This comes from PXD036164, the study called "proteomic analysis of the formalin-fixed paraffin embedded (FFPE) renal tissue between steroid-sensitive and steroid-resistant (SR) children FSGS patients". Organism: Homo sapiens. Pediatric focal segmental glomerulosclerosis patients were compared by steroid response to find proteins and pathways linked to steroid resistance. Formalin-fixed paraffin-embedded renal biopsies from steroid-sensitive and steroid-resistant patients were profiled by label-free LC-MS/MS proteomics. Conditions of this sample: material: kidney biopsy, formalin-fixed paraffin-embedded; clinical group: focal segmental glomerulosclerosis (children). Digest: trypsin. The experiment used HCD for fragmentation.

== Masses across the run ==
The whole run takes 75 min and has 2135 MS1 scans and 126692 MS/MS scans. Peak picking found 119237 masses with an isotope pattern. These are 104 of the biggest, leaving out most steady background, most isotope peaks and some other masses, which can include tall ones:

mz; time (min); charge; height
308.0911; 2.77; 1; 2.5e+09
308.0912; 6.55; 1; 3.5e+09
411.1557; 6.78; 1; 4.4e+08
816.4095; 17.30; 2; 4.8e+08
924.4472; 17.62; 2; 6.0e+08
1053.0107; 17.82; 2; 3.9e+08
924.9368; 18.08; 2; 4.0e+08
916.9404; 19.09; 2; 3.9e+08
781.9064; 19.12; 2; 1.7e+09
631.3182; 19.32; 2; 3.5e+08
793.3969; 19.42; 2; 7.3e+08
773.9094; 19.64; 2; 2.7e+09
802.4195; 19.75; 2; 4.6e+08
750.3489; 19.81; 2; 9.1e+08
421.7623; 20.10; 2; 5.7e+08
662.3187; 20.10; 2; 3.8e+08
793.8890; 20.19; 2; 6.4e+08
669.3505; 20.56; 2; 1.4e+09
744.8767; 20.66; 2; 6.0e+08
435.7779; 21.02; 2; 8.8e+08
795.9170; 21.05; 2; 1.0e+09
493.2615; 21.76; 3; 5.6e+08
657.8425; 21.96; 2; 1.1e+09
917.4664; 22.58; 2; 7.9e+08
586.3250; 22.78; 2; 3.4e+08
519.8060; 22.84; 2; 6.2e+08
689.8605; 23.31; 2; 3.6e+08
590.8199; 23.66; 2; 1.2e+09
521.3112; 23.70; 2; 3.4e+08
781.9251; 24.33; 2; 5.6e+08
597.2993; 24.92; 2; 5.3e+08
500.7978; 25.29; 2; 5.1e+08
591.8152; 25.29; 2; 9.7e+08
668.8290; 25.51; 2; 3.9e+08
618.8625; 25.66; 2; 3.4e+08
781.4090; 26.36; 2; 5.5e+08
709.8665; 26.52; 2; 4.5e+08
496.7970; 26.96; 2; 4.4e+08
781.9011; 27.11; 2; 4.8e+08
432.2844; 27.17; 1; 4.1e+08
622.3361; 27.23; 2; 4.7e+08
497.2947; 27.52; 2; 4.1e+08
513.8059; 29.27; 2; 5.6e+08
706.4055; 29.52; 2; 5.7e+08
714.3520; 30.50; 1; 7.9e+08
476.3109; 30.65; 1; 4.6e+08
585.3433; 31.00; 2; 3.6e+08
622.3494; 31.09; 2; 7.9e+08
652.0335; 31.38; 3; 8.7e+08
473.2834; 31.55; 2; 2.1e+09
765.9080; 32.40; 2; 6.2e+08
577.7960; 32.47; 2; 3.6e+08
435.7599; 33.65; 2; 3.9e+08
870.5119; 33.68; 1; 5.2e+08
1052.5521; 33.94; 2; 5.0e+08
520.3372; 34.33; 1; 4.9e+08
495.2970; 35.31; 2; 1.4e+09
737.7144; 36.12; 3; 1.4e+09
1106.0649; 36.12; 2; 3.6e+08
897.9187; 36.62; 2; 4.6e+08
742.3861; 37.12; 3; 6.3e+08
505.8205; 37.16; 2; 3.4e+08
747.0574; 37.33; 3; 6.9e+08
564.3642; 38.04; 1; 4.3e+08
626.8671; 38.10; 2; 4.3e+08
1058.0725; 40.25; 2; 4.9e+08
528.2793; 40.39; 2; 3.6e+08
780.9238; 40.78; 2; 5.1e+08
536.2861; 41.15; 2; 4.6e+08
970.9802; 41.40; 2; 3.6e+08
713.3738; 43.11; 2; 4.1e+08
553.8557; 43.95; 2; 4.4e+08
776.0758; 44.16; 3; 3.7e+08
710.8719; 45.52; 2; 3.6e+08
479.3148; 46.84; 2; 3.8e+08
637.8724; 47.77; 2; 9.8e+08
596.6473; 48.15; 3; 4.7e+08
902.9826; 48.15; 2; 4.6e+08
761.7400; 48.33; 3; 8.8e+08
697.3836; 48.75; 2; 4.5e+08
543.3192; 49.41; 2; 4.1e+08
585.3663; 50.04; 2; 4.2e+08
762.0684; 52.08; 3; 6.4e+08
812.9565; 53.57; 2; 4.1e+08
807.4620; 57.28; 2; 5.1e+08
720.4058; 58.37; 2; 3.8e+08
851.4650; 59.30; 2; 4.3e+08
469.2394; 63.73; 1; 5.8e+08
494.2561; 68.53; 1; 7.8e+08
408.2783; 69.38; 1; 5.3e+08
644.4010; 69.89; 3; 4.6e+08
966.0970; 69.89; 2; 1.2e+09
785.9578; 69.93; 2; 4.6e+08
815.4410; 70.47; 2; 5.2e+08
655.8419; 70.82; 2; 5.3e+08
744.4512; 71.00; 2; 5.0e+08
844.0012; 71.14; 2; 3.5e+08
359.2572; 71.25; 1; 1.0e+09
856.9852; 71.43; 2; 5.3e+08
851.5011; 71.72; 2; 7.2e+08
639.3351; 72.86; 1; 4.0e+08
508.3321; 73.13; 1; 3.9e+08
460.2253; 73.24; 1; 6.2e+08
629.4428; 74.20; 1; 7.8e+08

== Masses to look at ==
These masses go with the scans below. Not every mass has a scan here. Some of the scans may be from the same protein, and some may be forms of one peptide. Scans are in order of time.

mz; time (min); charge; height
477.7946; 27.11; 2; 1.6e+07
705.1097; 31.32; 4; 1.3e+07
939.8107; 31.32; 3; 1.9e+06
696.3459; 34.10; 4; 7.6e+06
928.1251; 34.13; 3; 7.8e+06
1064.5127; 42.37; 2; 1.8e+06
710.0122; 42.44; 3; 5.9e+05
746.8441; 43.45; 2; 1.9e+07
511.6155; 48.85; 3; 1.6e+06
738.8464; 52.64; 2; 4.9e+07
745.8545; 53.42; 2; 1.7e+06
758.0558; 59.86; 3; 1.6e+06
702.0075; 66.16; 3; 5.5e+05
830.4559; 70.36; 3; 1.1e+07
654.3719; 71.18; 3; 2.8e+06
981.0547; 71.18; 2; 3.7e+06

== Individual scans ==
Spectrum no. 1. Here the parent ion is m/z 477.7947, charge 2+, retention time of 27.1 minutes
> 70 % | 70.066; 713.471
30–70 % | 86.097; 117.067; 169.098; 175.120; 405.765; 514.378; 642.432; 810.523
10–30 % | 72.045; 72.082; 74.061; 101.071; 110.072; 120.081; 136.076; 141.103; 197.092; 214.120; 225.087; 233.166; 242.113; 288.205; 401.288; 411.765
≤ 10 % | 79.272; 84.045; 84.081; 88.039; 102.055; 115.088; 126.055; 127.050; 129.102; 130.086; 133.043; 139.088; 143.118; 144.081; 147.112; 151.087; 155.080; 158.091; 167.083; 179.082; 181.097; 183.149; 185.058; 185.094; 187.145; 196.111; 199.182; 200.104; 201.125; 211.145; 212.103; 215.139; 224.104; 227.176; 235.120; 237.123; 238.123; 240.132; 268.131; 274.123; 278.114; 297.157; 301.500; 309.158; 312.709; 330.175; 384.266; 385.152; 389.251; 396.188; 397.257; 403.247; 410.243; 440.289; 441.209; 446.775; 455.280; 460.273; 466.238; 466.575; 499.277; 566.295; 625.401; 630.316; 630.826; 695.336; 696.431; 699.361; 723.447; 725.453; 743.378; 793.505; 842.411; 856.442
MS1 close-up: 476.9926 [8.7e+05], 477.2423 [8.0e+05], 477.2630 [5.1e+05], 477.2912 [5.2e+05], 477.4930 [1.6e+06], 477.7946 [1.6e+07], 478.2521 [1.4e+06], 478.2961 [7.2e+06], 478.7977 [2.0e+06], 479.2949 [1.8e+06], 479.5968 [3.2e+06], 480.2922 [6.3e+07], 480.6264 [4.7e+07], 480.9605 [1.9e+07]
Sequence: [Carbamidomethyl]-SPAQILLR
Est. probability: 0.85
Runners-up: something unlisted 0.15
From: Aldo-keto reductase family 1 member A1 (AKR1A1, P14550) (or a close relative)
Marked peaks:
- 70.066: P immonium
- 713.471: y6
- 86.097: L/I immonium
- 117.067: a1
- 642.432: y5
- 169.098: int. PA
- 405.765: y7 2+
- 810.523: y7
- 175.120: y1
- 514.378: y4
- 401.288: y3
- 141.103: int. PA-CO
- 242.113: b2
- 288.205: y2
- 214.120: a2
- 101.071: Q immonium
- 297.157: int. PAQ
- 625.401: y5-NH3
- 84.045: Q-NH3 immonium
- 441.209: b4
- 224.104: b2-H2O
- 410.243: int. PAQI
- 200.104: int. AQ
- 227.176: int. IL
- 158.091: y1-NH3
- 199.182: int. IL-CO
- 384.266: y3-NH3

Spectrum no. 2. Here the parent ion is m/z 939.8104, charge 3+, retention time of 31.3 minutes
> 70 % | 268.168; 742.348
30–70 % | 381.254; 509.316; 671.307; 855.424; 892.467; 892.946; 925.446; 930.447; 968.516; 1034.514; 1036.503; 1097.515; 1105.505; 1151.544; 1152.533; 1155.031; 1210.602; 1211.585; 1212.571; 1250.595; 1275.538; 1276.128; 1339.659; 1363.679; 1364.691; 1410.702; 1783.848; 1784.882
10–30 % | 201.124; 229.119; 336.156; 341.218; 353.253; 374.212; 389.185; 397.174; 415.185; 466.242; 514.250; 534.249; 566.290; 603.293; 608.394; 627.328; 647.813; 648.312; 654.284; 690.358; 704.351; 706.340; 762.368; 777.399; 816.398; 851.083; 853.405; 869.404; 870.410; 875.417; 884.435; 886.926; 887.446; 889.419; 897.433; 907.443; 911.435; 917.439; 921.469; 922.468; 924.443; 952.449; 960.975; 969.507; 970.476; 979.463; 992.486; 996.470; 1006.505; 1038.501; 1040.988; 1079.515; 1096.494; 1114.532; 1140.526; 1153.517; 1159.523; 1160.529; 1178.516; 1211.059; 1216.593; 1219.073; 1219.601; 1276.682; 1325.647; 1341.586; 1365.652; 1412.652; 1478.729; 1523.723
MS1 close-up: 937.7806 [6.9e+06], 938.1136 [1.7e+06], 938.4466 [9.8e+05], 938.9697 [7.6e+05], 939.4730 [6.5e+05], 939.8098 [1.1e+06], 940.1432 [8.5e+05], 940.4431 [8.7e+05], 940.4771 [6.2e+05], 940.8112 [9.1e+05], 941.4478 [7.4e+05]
Sequence: PAVLQVEC[Carbamidomethyl]HPYLAQNELIAHC[Carbamidomethyl]QAR
Est. probability: 0.99
Runners-up: none
From: Aldo-keto reductase family 1 member A1 (AKR1A1, P14550)
Marked peaks:
- 268.168: b3
- 742.348: y6
- 855.424: y7
- 1211.585: y10
- 671.307: y5
- 968.516: y8
- 1155.031: y19 2+
- 1410.702: y12
- 509.316: b5
- 1105.505: y18 2+
- 1034.514: b9
- 1339.659: y11
- 381.254: b4
- 925.446: b16 2+
- 534.249: y4
- 1219.073: y20 2+
- 353.253: a4
- 960.975: y16 2+
- 1478.729: b13
- 1040.988: y17 2+
- 704.351: b12 2+
- 952.449: y16-NH3 2+
- 374.212: y3
- 654.284: y5-NH3
- 648.312: b11 2+ 13C
- 566.290: b10 2+
- 897.433: b8
- 1096.494: y18-H2O 2+
- 341.218: int. VLQ
- 647.813: b11 2+
- 336.156: y5 2+
- 1114.532: b10-NH3

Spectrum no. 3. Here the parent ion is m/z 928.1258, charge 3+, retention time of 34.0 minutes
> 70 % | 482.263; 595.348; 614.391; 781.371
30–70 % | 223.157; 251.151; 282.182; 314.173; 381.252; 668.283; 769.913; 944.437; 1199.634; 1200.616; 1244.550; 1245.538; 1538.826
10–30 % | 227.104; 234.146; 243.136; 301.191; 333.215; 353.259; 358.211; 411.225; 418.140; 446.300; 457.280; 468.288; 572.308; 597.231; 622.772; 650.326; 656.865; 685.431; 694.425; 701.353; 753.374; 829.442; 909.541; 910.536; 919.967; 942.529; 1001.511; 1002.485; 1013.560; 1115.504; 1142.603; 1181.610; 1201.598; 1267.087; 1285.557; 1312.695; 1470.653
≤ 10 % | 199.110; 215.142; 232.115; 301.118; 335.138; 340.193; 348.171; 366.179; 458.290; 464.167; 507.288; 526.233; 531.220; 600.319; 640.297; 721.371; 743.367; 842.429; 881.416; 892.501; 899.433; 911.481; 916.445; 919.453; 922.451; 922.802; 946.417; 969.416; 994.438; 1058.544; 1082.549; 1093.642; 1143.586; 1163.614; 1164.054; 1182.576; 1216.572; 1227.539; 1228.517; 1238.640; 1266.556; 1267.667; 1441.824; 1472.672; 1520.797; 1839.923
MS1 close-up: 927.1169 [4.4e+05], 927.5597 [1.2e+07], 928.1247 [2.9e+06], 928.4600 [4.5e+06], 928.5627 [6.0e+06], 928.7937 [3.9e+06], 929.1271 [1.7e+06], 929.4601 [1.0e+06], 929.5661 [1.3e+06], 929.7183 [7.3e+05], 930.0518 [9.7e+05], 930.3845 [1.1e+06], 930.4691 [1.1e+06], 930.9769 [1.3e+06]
Sequence: HIDC[Carbamidomethyl]AAIYGNEPEIGEALKEDVGPGK
Est. probability: 0.99
Runners-up: none
From: Aldo-keto reductase family 1 member A1 (AKR1A1, P14550)
Marked peaks:
- 781.371: b7
- 1199.634: y12
- 1244.550: b11
- 668.283: b6
- 1538.826: y15
- 314.173: int. EAL
- 769.913: y15 2+
- 223.157: a2
- 944.437: b8
- 251.151: b2
- 358.211: y4
- 1001.511: y19 2+
- 457.280: y5
- 1013.560: y10
- 829.442: y8
- 227.104: int. EP
- 243.136: int. EI
- 301.191: y3
- 942.529: y9
- 622.772: b11 2+
- 701.353: y7
- 1115.504: b10
- 919.967: y18 2+
- 1470.653: b13
- 656.865: y13 2+
- 1181.610: y12-H2O
- 1142.603: y11
- 418.140: int. DC[Carbamidomethyl]AA
- 753.374: a7
- 572.308: y6
- 600.319: y12 2+
- 366.179: b3
- 335.138: int. YGN
- 922.451: prec-NH3 3+
- 348.171: b3-H2O
- 301.118: int. GNE
- 507.288: y10 2+
- 215.142: int. EI-CO
- 1520.797: y15-H2O
- 199.110: int. EP-CO
- 916.445: a8

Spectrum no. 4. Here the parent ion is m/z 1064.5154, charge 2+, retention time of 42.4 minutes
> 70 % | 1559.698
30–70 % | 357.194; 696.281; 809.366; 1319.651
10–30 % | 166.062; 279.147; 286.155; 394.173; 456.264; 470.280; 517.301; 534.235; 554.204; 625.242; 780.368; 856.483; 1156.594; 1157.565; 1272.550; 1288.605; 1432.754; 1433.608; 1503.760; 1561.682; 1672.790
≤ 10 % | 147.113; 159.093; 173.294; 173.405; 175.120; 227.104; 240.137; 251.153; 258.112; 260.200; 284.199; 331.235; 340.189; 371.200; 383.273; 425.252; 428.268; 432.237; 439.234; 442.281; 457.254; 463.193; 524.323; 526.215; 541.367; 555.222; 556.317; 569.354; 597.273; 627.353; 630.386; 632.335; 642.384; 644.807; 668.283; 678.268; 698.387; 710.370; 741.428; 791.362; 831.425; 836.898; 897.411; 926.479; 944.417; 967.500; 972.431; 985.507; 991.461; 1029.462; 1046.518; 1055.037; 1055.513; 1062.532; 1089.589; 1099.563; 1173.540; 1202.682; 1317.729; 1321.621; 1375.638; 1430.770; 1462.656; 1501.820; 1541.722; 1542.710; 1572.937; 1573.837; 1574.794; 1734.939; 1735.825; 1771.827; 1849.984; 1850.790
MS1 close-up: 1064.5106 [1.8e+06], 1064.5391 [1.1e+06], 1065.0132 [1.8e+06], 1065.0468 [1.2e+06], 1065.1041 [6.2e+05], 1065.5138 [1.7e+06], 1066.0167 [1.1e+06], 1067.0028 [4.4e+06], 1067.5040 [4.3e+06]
Sequence: [Formyl]-HIDC[Carbamidomethyl]AAIYGNEPEIGEALK
Est. probability: 0.90
Runners-up: none
From: Aldo-keto reductase family 1 member A1 (AKR1A1, P14550)
Marked peaks:
- 696.281: b6
- 1319.651: y12
- 809.366: b7
- 856.483: y8
- 625.242: b5
- 1156.594: y11
- 166.062: b1
- 554.204: b4
- 394.173: b3
- 1432.754: y13
- 517.301: y5
- 1503.760: y14
- 279.147: b2
- 1272.550: b11
- 630.386: y6
- 1055.513: prec-H2O 2+
- 972.431: b8
- 741.428: y7-H2O
- 1574.794: y15
- 251.153: a2
- 331.235: y3
- 1850.790: b17-H2O
- 1099.563: y10
- 258.112: int. GEA
- 985.507: y9
- 147.113: y1
- 678.268: b6-H2O
- 668.283: a6
- 991.461: b18 2+
- 227.104: int. EP
- 340.189: int. PEI
- 1029.462: b9
- 260.200: y2
- 791.362: b7-H2O
- 967.500: y9-H2O

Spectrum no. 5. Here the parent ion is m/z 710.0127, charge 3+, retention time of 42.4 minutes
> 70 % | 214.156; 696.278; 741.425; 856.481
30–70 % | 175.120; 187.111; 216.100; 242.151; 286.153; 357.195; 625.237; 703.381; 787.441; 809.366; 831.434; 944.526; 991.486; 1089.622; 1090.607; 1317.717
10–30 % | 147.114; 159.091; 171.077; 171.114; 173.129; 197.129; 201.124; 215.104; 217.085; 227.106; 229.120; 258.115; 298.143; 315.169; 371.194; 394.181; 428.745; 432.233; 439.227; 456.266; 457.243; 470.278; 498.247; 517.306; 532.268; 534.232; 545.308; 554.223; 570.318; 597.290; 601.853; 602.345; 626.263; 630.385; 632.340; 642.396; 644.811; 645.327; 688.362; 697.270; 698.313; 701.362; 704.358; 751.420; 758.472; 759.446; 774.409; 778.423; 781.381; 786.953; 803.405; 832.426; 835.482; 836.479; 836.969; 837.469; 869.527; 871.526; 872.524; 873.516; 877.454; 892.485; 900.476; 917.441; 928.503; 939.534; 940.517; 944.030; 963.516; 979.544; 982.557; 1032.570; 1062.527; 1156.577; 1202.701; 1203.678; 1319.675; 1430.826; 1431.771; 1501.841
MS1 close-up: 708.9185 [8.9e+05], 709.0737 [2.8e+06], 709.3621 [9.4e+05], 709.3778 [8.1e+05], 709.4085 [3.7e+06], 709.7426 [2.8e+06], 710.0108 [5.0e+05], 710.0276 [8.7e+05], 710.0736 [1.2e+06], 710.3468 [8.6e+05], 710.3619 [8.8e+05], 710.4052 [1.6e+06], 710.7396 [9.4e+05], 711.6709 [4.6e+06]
Sequence: [Formyl]-HIDC[Carbamidomethyl]AAIYGNEPEIGEALK
Est. probability: 0.40
Runners-up: something unlisted 0.60
From: Aldo-keto reductase family 1 member A1 (AKR1A1, P14550), if the peptide is right
Marked peaks:
- 696.278: b6
- 741.425: y7-H2O
- 856.481: y8
- 809.366: b7
- 625.237: b5
- 517.306: y5
- 147.114: y1
- 630.385: y6
- 1156.577: y11
- 428.745: y8 2+

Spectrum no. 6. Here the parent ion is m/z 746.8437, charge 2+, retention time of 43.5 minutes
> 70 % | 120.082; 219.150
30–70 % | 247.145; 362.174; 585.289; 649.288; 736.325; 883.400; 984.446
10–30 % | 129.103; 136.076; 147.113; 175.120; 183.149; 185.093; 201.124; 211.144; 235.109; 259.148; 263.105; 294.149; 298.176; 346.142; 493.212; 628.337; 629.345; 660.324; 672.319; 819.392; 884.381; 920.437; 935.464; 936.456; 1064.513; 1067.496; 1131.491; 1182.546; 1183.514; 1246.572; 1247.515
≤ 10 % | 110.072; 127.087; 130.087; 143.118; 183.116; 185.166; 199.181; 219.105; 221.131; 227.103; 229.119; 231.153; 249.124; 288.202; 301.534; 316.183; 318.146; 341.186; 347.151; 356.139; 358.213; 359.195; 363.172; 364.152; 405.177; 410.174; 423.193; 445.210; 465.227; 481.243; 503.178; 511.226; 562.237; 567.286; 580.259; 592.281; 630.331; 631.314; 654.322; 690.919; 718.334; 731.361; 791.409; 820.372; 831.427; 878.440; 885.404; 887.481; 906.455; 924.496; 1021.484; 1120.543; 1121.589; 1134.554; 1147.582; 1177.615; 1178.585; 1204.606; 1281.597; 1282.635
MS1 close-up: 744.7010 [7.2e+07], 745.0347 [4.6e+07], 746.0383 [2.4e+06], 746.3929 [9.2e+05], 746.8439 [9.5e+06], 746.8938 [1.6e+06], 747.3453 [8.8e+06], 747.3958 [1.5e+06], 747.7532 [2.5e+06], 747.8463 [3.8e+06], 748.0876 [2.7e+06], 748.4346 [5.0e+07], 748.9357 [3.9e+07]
Sequence: VFDFTFSPEEM[Oxidation]K
Est. probability: 0.99
Runners-up: none
From: Aldo-keto reductase family 1 member A1 (AKR1A1, P14550)
Marked peaks:
- 120.082: F immonium
- 219.150: a2
- 649.288: y5
- 362.174: b3
- 736.325: y6
- 585.289: y5-CH4SO
- 247.145: b2
- 883.400: y7
- 984.446: y8
- 672.319: y6-CH4SO
- 819.392: y7-CH4SO
- 294.149: y2
- 920.437: y8-CH4SO
- 129.103: y1-H2O
- 1131.491: y9
- 346.142: int. DFT-H2O
- 147.113: y1
- 423.193: y3
- 364.152: int. DFT
- 130.087: y1-NH3
- 405.177: y3-H2O
- 359.195: y3-CH4SO
- 592.281: b5-H2O
- 410.174: int. FDF

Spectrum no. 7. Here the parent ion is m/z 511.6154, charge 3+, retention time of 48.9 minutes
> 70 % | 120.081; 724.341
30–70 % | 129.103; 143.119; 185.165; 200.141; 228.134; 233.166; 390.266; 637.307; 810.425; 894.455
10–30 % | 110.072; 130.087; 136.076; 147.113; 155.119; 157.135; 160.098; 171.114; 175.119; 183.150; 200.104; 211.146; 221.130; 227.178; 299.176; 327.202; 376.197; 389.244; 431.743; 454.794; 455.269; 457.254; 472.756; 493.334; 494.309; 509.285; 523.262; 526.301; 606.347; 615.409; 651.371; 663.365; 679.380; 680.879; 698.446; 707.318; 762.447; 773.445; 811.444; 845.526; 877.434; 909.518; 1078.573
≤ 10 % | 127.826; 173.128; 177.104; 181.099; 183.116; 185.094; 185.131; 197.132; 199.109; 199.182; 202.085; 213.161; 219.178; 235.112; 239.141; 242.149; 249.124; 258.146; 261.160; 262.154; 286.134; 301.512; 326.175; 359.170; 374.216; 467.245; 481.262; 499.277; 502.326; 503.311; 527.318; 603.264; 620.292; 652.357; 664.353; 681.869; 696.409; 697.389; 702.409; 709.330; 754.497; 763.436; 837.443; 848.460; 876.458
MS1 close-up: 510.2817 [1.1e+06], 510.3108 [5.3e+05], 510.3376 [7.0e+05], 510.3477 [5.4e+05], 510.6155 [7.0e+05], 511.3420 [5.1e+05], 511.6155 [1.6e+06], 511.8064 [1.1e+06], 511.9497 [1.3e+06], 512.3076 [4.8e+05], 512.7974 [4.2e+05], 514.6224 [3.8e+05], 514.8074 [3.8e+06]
Sequence: [Carbamidomethyl]-GLVQALGLSNFNSR
Est. probability: 0.70
Runners-up: something unlisted 0.30
From: Aldo-keto reductase family 1 member A1 (AKR1A1, P14550), if the peptide is right
Marked peaks:
- 120.081: F immonium
- 724.341: y6
- 200.141: a2
- 228.134: b2
- 637.307: y5
- 894.455: y8
- 523.262: y4
- 526.301: b5
- 455.269: b4
- 175.119: y1
- 376.197: y3
- 707.318: y6-NH3
- 327.202: b3
- 509.285: b5-NH3
- 877.434: y8-NH3
- 679.380: b7-NH3
- 1078.573: y10
- 696.409: b7
- 359.170: y3-NH3
- 262.154: y2
- 620.292: y5-NH3
- 258.146: int. GLS
- 837.443: y7

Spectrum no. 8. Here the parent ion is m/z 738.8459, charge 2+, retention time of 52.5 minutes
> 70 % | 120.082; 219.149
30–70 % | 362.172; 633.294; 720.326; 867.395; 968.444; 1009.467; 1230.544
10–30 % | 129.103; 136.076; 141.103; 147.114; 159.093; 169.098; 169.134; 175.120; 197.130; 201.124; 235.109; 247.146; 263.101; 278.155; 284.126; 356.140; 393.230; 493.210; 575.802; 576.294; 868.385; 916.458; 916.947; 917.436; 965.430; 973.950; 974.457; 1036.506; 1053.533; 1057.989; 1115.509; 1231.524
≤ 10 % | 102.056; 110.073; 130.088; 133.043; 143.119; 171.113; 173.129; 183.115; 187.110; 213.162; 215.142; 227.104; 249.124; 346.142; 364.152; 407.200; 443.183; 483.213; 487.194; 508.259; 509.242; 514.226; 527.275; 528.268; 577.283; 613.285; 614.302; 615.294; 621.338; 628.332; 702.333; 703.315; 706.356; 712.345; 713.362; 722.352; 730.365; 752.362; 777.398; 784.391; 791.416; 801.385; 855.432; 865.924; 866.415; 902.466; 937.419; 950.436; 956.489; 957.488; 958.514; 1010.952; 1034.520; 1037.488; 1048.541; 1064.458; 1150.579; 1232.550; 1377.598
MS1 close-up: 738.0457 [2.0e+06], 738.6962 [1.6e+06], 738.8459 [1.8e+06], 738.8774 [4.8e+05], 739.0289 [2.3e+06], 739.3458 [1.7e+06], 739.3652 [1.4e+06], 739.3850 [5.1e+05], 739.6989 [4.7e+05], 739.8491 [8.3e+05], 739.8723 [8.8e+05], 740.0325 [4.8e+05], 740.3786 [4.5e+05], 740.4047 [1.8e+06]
Compared with scan 6, this peptide measures about 16.00 Da lighter. Shared peaks include scan 6's b2, b3 and y1. Shifted by that mass: scan 6's y2 to 278.155, y3 to 407.200, y5 to 633.294, y6 to 720.326, y7 to 867.395.
Sequence: VFDFTFSPEEMK
Est. probability: 0.99
Runners-up: none
From: Aldo-keto reductase family 1 member A1 (AKR1A1, P14550)
Marked peaks:
- 120.082: F immonium
- 219.149: a2
- 633.294: y5
- 720.326: y6
- 362.172: b3
- 968.444: y8
- 867.395: y7
- 1230.544: y10
- 247.146: b2
- 1115.509: y9
- 129.103: y1-H2O
- 147.114: y1
- 278.155: y2
- 443.183: int. SPEE
- 346.142: int. DFT-H2O
- 130.088: y1-NH3
- 102.056: E immonium
- 407.200: y3
- 364.152: int. DFT
- 950.436: y8-H2O
- 1377.598: y11
- 509.242: b4

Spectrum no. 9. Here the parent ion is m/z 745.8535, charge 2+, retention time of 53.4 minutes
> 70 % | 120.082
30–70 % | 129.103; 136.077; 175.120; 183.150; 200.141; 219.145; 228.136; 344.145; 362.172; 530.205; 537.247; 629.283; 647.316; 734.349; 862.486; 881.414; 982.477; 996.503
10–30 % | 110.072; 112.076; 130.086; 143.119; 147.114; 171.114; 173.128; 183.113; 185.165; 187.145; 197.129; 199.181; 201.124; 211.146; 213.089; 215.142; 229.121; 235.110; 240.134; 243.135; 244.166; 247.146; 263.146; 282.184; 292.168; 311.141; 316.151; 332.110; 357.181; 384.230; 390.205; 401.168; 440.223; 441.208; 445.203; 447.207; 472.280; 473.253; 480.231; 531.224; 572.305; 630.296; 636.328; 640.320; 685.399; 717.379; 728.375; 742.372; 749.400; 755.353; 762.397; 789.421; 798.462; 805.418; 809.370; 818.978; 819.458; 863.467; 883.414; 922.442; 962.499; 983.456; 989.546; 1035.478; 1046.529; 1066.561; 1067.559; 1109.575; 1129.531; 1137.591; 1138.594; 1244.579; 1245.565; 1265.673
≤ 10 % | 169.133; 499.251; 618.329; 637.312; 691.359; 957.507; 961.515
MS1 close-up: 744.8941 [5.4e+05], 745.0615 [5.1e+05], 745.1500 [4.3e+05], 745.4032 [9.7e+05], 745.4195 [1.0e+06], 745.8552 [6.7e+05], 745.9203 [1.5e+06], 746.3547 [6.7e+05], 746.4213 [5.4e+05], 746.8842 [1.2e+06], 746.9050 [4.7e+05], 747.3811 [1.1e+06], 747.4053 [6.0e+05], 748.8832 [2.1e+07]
Sequence: VFDFTFSPEE[Methyl]MK
Est. probability: 0.30
Runners-up: VFDFTFSPE[Methyl]EMK 0.30; something unlisted 0.40
Positional isomers that this scan does not fully resolve.
From: Aldo-keto reductase family 1 member A1 (AKR1A1, P14550), if the peptide is right
Marked peaks for the leading candidate:
- 120.082: F immonium
- 129.103: y1-H2O
- 219.145: a2
- 881.414: y7
- 982.477: y8
- 362.172: b3
- 647.316: y5
- 734.349: y6
- 1244.579: y10
- 147.114: y1
- 247.146: b2
- 1129.531: y9
- 441.208: y7 2+
- 130.086: y1-NH3
- 630.296: y5-NH3

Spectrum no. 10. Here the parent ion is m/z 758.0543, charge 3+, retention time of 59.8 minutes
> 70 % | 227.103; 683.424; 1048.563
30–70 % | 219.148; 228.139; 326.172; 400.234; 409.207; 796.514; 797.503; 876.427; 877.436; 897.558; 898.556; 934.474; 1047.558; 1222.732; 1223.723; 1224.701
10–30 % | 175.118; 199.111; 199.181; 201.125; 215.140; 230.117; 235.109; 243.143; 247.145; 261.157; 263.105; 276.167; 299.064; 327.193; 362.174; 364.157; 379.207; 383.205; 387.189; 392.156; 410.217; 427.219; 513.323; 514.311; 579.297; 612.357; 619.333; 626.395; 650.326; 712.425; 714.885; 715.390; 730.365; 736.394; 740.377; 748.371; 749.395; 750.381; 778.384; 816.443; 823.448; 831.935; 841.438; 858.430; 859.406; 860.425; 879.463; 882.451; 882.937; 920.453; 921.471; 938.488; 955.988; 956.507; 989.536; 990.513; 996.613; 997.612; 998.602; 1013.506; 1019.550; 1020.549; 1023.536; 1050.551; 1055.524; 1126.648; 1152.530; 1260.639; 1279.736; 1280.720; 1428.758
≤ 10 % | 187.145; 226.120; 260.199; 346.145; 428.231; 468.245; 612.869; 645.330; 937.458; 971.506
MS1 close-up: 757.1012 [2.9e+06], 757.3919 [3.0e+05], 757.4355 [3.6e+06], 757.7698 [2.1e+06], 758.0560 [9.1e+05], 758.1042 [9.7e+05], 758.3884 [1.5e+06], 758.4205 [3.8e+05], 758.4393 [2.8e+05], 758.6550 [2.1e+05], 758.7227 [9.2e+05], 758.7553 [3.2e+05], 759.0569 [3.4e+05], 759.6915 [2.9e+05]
Sequence: VFDFTFSPEEMK[Methyl]QLNALNK
Est. probability: 0.20
Runners-up: IGITNYEEYSLIQETIEEK 0.20; VFDFTFSPE[Methyl]EMKQLNALNK 0.10; VFDFTFSPEE[Methyl]MKQLNALNK 0.10; something unlisted 0.40
From: Aldo-keto reductase family 1 member A1 (AKR1A1, P14550), if the peptide is right
Marked peaks for the leading candidate:
- 219.148: a2
- 1013.506: y17 2+
- 362.174: b3
- 261.157: y2
- 882.451: y15 2+
- 715.390: y12 2+ 13C
- 714.885: y12 2+
- 749.395: y13-H2O 2+
- 831.935: y14 2+
- 1428.758: y12
- 247.145: b2
- 955.988: y16 2+

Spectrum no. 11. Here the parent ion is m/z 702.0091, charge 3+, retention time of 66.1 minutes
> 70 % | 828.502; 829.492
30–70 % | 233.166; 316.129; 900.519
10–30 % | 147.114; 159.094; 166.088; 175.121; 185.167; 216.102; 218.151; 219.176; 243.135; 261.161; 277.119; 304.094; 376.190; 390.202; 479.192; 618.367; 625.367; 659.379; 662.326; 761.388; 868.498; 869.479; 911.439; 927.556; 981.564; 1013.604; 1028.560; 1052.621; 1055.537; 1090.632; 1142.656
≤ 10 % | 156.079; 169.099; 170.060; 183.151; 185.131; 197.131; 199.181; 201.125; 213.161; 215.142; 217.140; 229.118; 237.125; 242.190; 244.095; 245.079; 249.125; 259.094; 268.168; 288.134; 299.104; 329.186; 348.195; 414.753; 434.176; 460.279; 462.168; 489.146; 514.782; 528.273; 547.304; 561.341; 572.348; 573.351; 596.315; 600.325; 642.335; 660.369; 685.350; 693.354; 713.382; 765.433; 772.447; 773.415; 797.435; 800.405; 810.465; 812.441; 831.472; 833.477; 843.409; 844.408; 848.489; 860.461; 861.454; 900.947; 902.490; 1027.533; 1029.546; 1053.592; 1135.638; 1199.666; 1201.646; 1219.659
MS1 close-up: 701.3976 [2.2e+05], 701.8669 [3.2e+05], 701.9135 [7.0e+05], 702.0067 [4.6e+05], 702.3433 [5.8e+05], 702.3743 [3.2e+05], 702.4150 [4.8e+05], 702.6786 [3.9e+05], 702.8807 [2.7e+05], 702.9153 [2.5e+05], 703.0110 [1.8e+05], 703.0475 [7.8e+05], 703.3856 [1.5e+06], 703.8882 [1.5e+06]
Sequence: DGMLDDEEFALASHLIEAK
Est. probability: 0.90
Runners-up: none
From: EH domain-containing protein 2 (EHD2, Q9NZN4)
Marked peaks:
- 868.498: y8
- 304.094: b3
- 1052.621: y10
- 218.151: y2
- 981.564: y9
- 147.114: y1
- 844.408: y15 2+
- 329.186: y3-H2O
- 900.947: y16 2+
- 1199.666: y11
- 573.351: y5
- 201.125: y2-NH3
- 460.279: y4
Likely co-fragmented peptide: FLELAGLSNLVAR (2+), giving b3 390.202, y5 572.348, y6 659.379, y9 900.519, y10 1013.604

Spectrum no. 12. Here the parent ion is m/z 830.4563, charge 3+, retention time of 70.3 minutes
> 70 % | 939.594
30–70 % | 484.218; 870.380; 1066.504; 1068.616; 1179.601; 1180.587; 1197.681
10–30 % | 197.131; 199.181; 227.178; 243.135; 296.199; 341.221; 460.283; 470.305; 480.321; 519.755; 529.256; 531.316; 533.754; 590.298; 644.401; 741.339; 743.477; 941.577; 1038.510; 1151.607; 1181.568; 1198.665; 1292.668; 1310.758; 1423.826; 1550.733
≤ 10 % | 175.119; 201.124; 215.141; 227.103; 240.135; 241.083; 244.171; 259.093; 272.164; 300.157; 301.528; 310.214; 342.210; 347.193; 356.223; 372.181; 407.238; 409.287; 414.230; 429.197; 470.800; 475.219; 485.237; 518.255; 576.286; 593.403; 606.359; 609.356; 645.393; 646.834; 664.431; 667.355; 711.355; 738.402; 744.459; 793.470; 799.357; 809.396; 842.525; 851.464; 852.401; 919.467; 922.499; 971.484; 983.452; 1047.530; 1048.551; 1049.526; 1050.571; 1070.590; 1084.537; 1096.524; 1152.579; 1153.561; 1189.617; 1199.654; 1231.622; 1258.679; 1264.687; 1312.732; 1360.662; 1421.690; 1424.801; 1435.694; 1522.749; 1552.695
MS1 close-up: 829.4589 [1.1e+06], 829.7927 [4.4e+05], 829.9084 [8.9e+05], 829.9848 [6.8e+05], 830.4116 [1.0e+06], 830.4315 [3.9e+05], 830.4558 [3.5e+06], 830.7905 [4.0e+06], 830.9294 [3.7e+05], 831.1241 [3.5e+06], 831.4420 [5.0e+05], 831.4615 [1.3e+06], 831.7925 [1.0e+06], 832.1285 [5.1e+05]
Sequence: AWRDPDEPVLLEEPVVLALAEK
Est. probability: 0.99
Runners-up: none
From: Aldo-keto reductase family 1 member A1 (AKR1A1, P14550)
Marked peaks:
- 939.594: y9
- 1066.504: b9
- 484.218: b8 2+
- 1179.601: b10
- 870.380: b7
- 1197.681: y11
- 1068.616: y10
- 590.298: b10 2+
- 533.754: b9 2+
- 741.339: b6
- 197.131: int. PV
- 743.477: y7
- 644.401: y6
- 1310.758: y12
- 531.316: y5
- 1038.510: a9
- 470.305: y9 2+
- 480.321: int. PVVLA
- 243.135: int. LE
- 199.181: int. LL-CO
- 227.178: int. LL
- 460.283: y4
- 529.256: b4
- 1550.733: b13
- 296.199: int. PVV
- 1423.826: y13
- 1292.668: b11
- 593.403: int. PVVLAL
- 310.214: int. PVL
- 842.525: y8
- 259.093: int. EE
- 347.193: y3
- 372.181: int. LEE
- 1421.690: b12
- 646.834: b11 2+
- 971.484: b17-NH3 2+
- 215.141: int. LE-CO
- 227.103: int. EP
- 475.219: b8-H2O 2+
- 241.083: int. EE-H2O
- 414.230: b3
- 711.355: b12 2+

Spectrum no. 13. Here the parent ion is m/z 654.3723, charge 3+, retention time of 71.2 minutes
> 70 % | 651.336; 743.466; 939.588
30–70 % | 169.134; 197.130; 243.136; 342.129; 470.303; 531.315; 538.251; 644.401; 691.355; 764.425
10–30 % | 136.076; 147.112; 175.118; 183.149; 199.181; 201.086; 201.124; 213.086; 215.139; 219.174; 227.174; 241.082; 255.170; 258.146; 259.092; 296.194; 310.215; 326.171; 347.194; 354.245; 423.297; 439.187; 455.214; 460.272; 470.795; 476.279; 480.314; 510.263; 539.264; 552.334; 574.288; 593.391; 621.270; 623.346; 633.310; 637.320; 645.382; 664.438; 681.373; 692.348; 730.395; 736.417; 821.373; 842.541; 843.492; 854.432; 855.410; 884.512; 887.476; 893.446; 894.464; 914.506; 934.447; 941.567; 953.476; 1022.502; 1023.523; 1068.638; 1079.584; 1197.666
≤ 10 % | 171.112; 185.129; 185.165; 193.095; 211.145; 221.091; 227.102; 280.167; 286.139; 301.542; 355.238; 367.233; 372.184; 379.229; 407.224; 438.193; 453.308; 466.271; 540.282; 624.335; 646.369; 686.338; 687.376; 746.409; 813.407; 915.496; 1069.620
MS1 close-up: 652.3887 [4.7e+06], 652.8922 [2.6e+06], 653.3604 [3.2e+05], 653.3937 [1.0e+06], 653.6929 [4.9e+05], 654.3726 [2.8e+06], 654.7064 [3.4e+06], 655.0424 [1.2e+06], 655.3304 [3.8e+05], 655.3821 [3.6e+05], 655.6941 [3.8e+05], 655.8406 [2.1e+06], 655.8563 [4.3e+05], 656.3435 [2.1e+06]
Relative to scan 12, the neutral mass is about 528.25 Da lighter. The peaks in common include scan 12's y5, y6, y7, y8, y9, y9 2+, y10 and y11. Moved by the same mass: scan 12's b6 to 213.086 (b2 here), b7 to 342.129 (b3 here), b9 to 538.251 (b5 here), b10 to 651.336 (b6 here), b11 to 764.425 (b7 here).
Sequence: PDEPVLLEEPVVLALAEK
Est. probability: 0.99
Runners-up: none
From: Aldo-keto reductase family 1 member A1 (AKR1A1, P14550)
Marked peaks:
- 939.588: y9
- 651.336: b6
- 743.466: y7
- 644.401: y6
- 538.251: b5
- 342.129: b3
- 531.315: y5
- 764.425: b7
- 470.303: y9 2+
- 842.541: y8
- 347.194: y3
- 310.215: int. PVL
- 893.446: b8
- 460.272: y4
- 147.112: y1
- 1022.502: b9
- 213.086: b2
- 1068.638: y10
- 439.187: b4
- 326.171: int. EPV
- 423.297: int. PVLL
- 1197.666: y11
- 455.214: int. EEPV
- 258.146: y2-H2O
- 746.409: b7-H2O

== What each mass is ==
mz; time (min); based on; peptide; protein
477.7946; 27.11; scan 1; [Carbamidomethyl]-SPAQILLR; AKR1A1 (or a close relative)
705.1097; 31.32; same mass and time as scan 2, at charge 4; PAVLQVEC[Carbamidomethyl]HPYLAQNELIAHC[Carbamidomethyl]QAR; AKR1A1
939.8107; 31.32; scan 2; PAVLQVEC[Carbamidomethyl]HPYLAQNELIAHC[Carbamidomethyl]QAR; AKR1A1
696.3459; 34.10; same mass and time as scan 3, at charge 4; HIDC[Carbamidomethyl]AAIYGNEPEIGEALKEDVGPGK; AKR1A1
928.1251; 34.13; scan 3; HIDC[Carbamidomethyl]AAIYGNEPEIGEALKEDVGPGK; AKR1A1
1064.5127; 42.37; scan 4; [Formyl]-HIDC[Carbamidomethyl]AAIYGNEPEIGEALK; AKR1A1
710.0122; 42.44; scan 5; [Formyl]-HIDC[Carbamidomethyl]AAIYGNEPEIGEALK (only a guess); AKR1A1, if the peptide is right
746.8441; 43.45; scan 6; VFDFTFSPEEM[Oxidation]K; AKR1A1
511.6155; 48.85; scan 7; [Carbamidomethyl]-GLVQALGLSNFNSR (uncertain); AKR1A1, if the peptide is right
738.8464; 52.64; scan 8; VFDFTFSPEEMK; AKR1A1
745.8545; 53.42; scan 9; VFDFTFSPEE[Methyl]MK (only a guess); AKR1A1, if the peptide is right
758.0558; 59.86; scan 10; VFDFTFSPEEMK[Methyl]QLNALNK (only a guess); AKR1A1, if the peptide is right
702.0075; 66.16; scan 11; DGMLDDEEFALASHLIEAK; EHD2
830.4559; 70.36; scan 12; AWRDPDEPVLLEEPVVLALAEK; AKR1A1
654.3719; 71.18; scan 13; PDEPVLLEEPVVLALAEK; AKR1A1
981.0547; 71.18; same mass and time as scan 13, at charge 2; PDEPVLLEEPVVLALAEK; AKR1A1

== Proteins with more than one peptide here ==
- Scans 1, 2, 3, 4, 6, 8, 12 and 13: 7 peptides of Aldo-keto reductase family 1 member A1 (AKR1A1, P14550). These scans cover residues 43-68, 180-203, 219-240, 244-251 and 276-287 of its 325 residues. 1 of the peptides could also come from a close relative. Scans 5, 7, 9 and 10 may belong here too.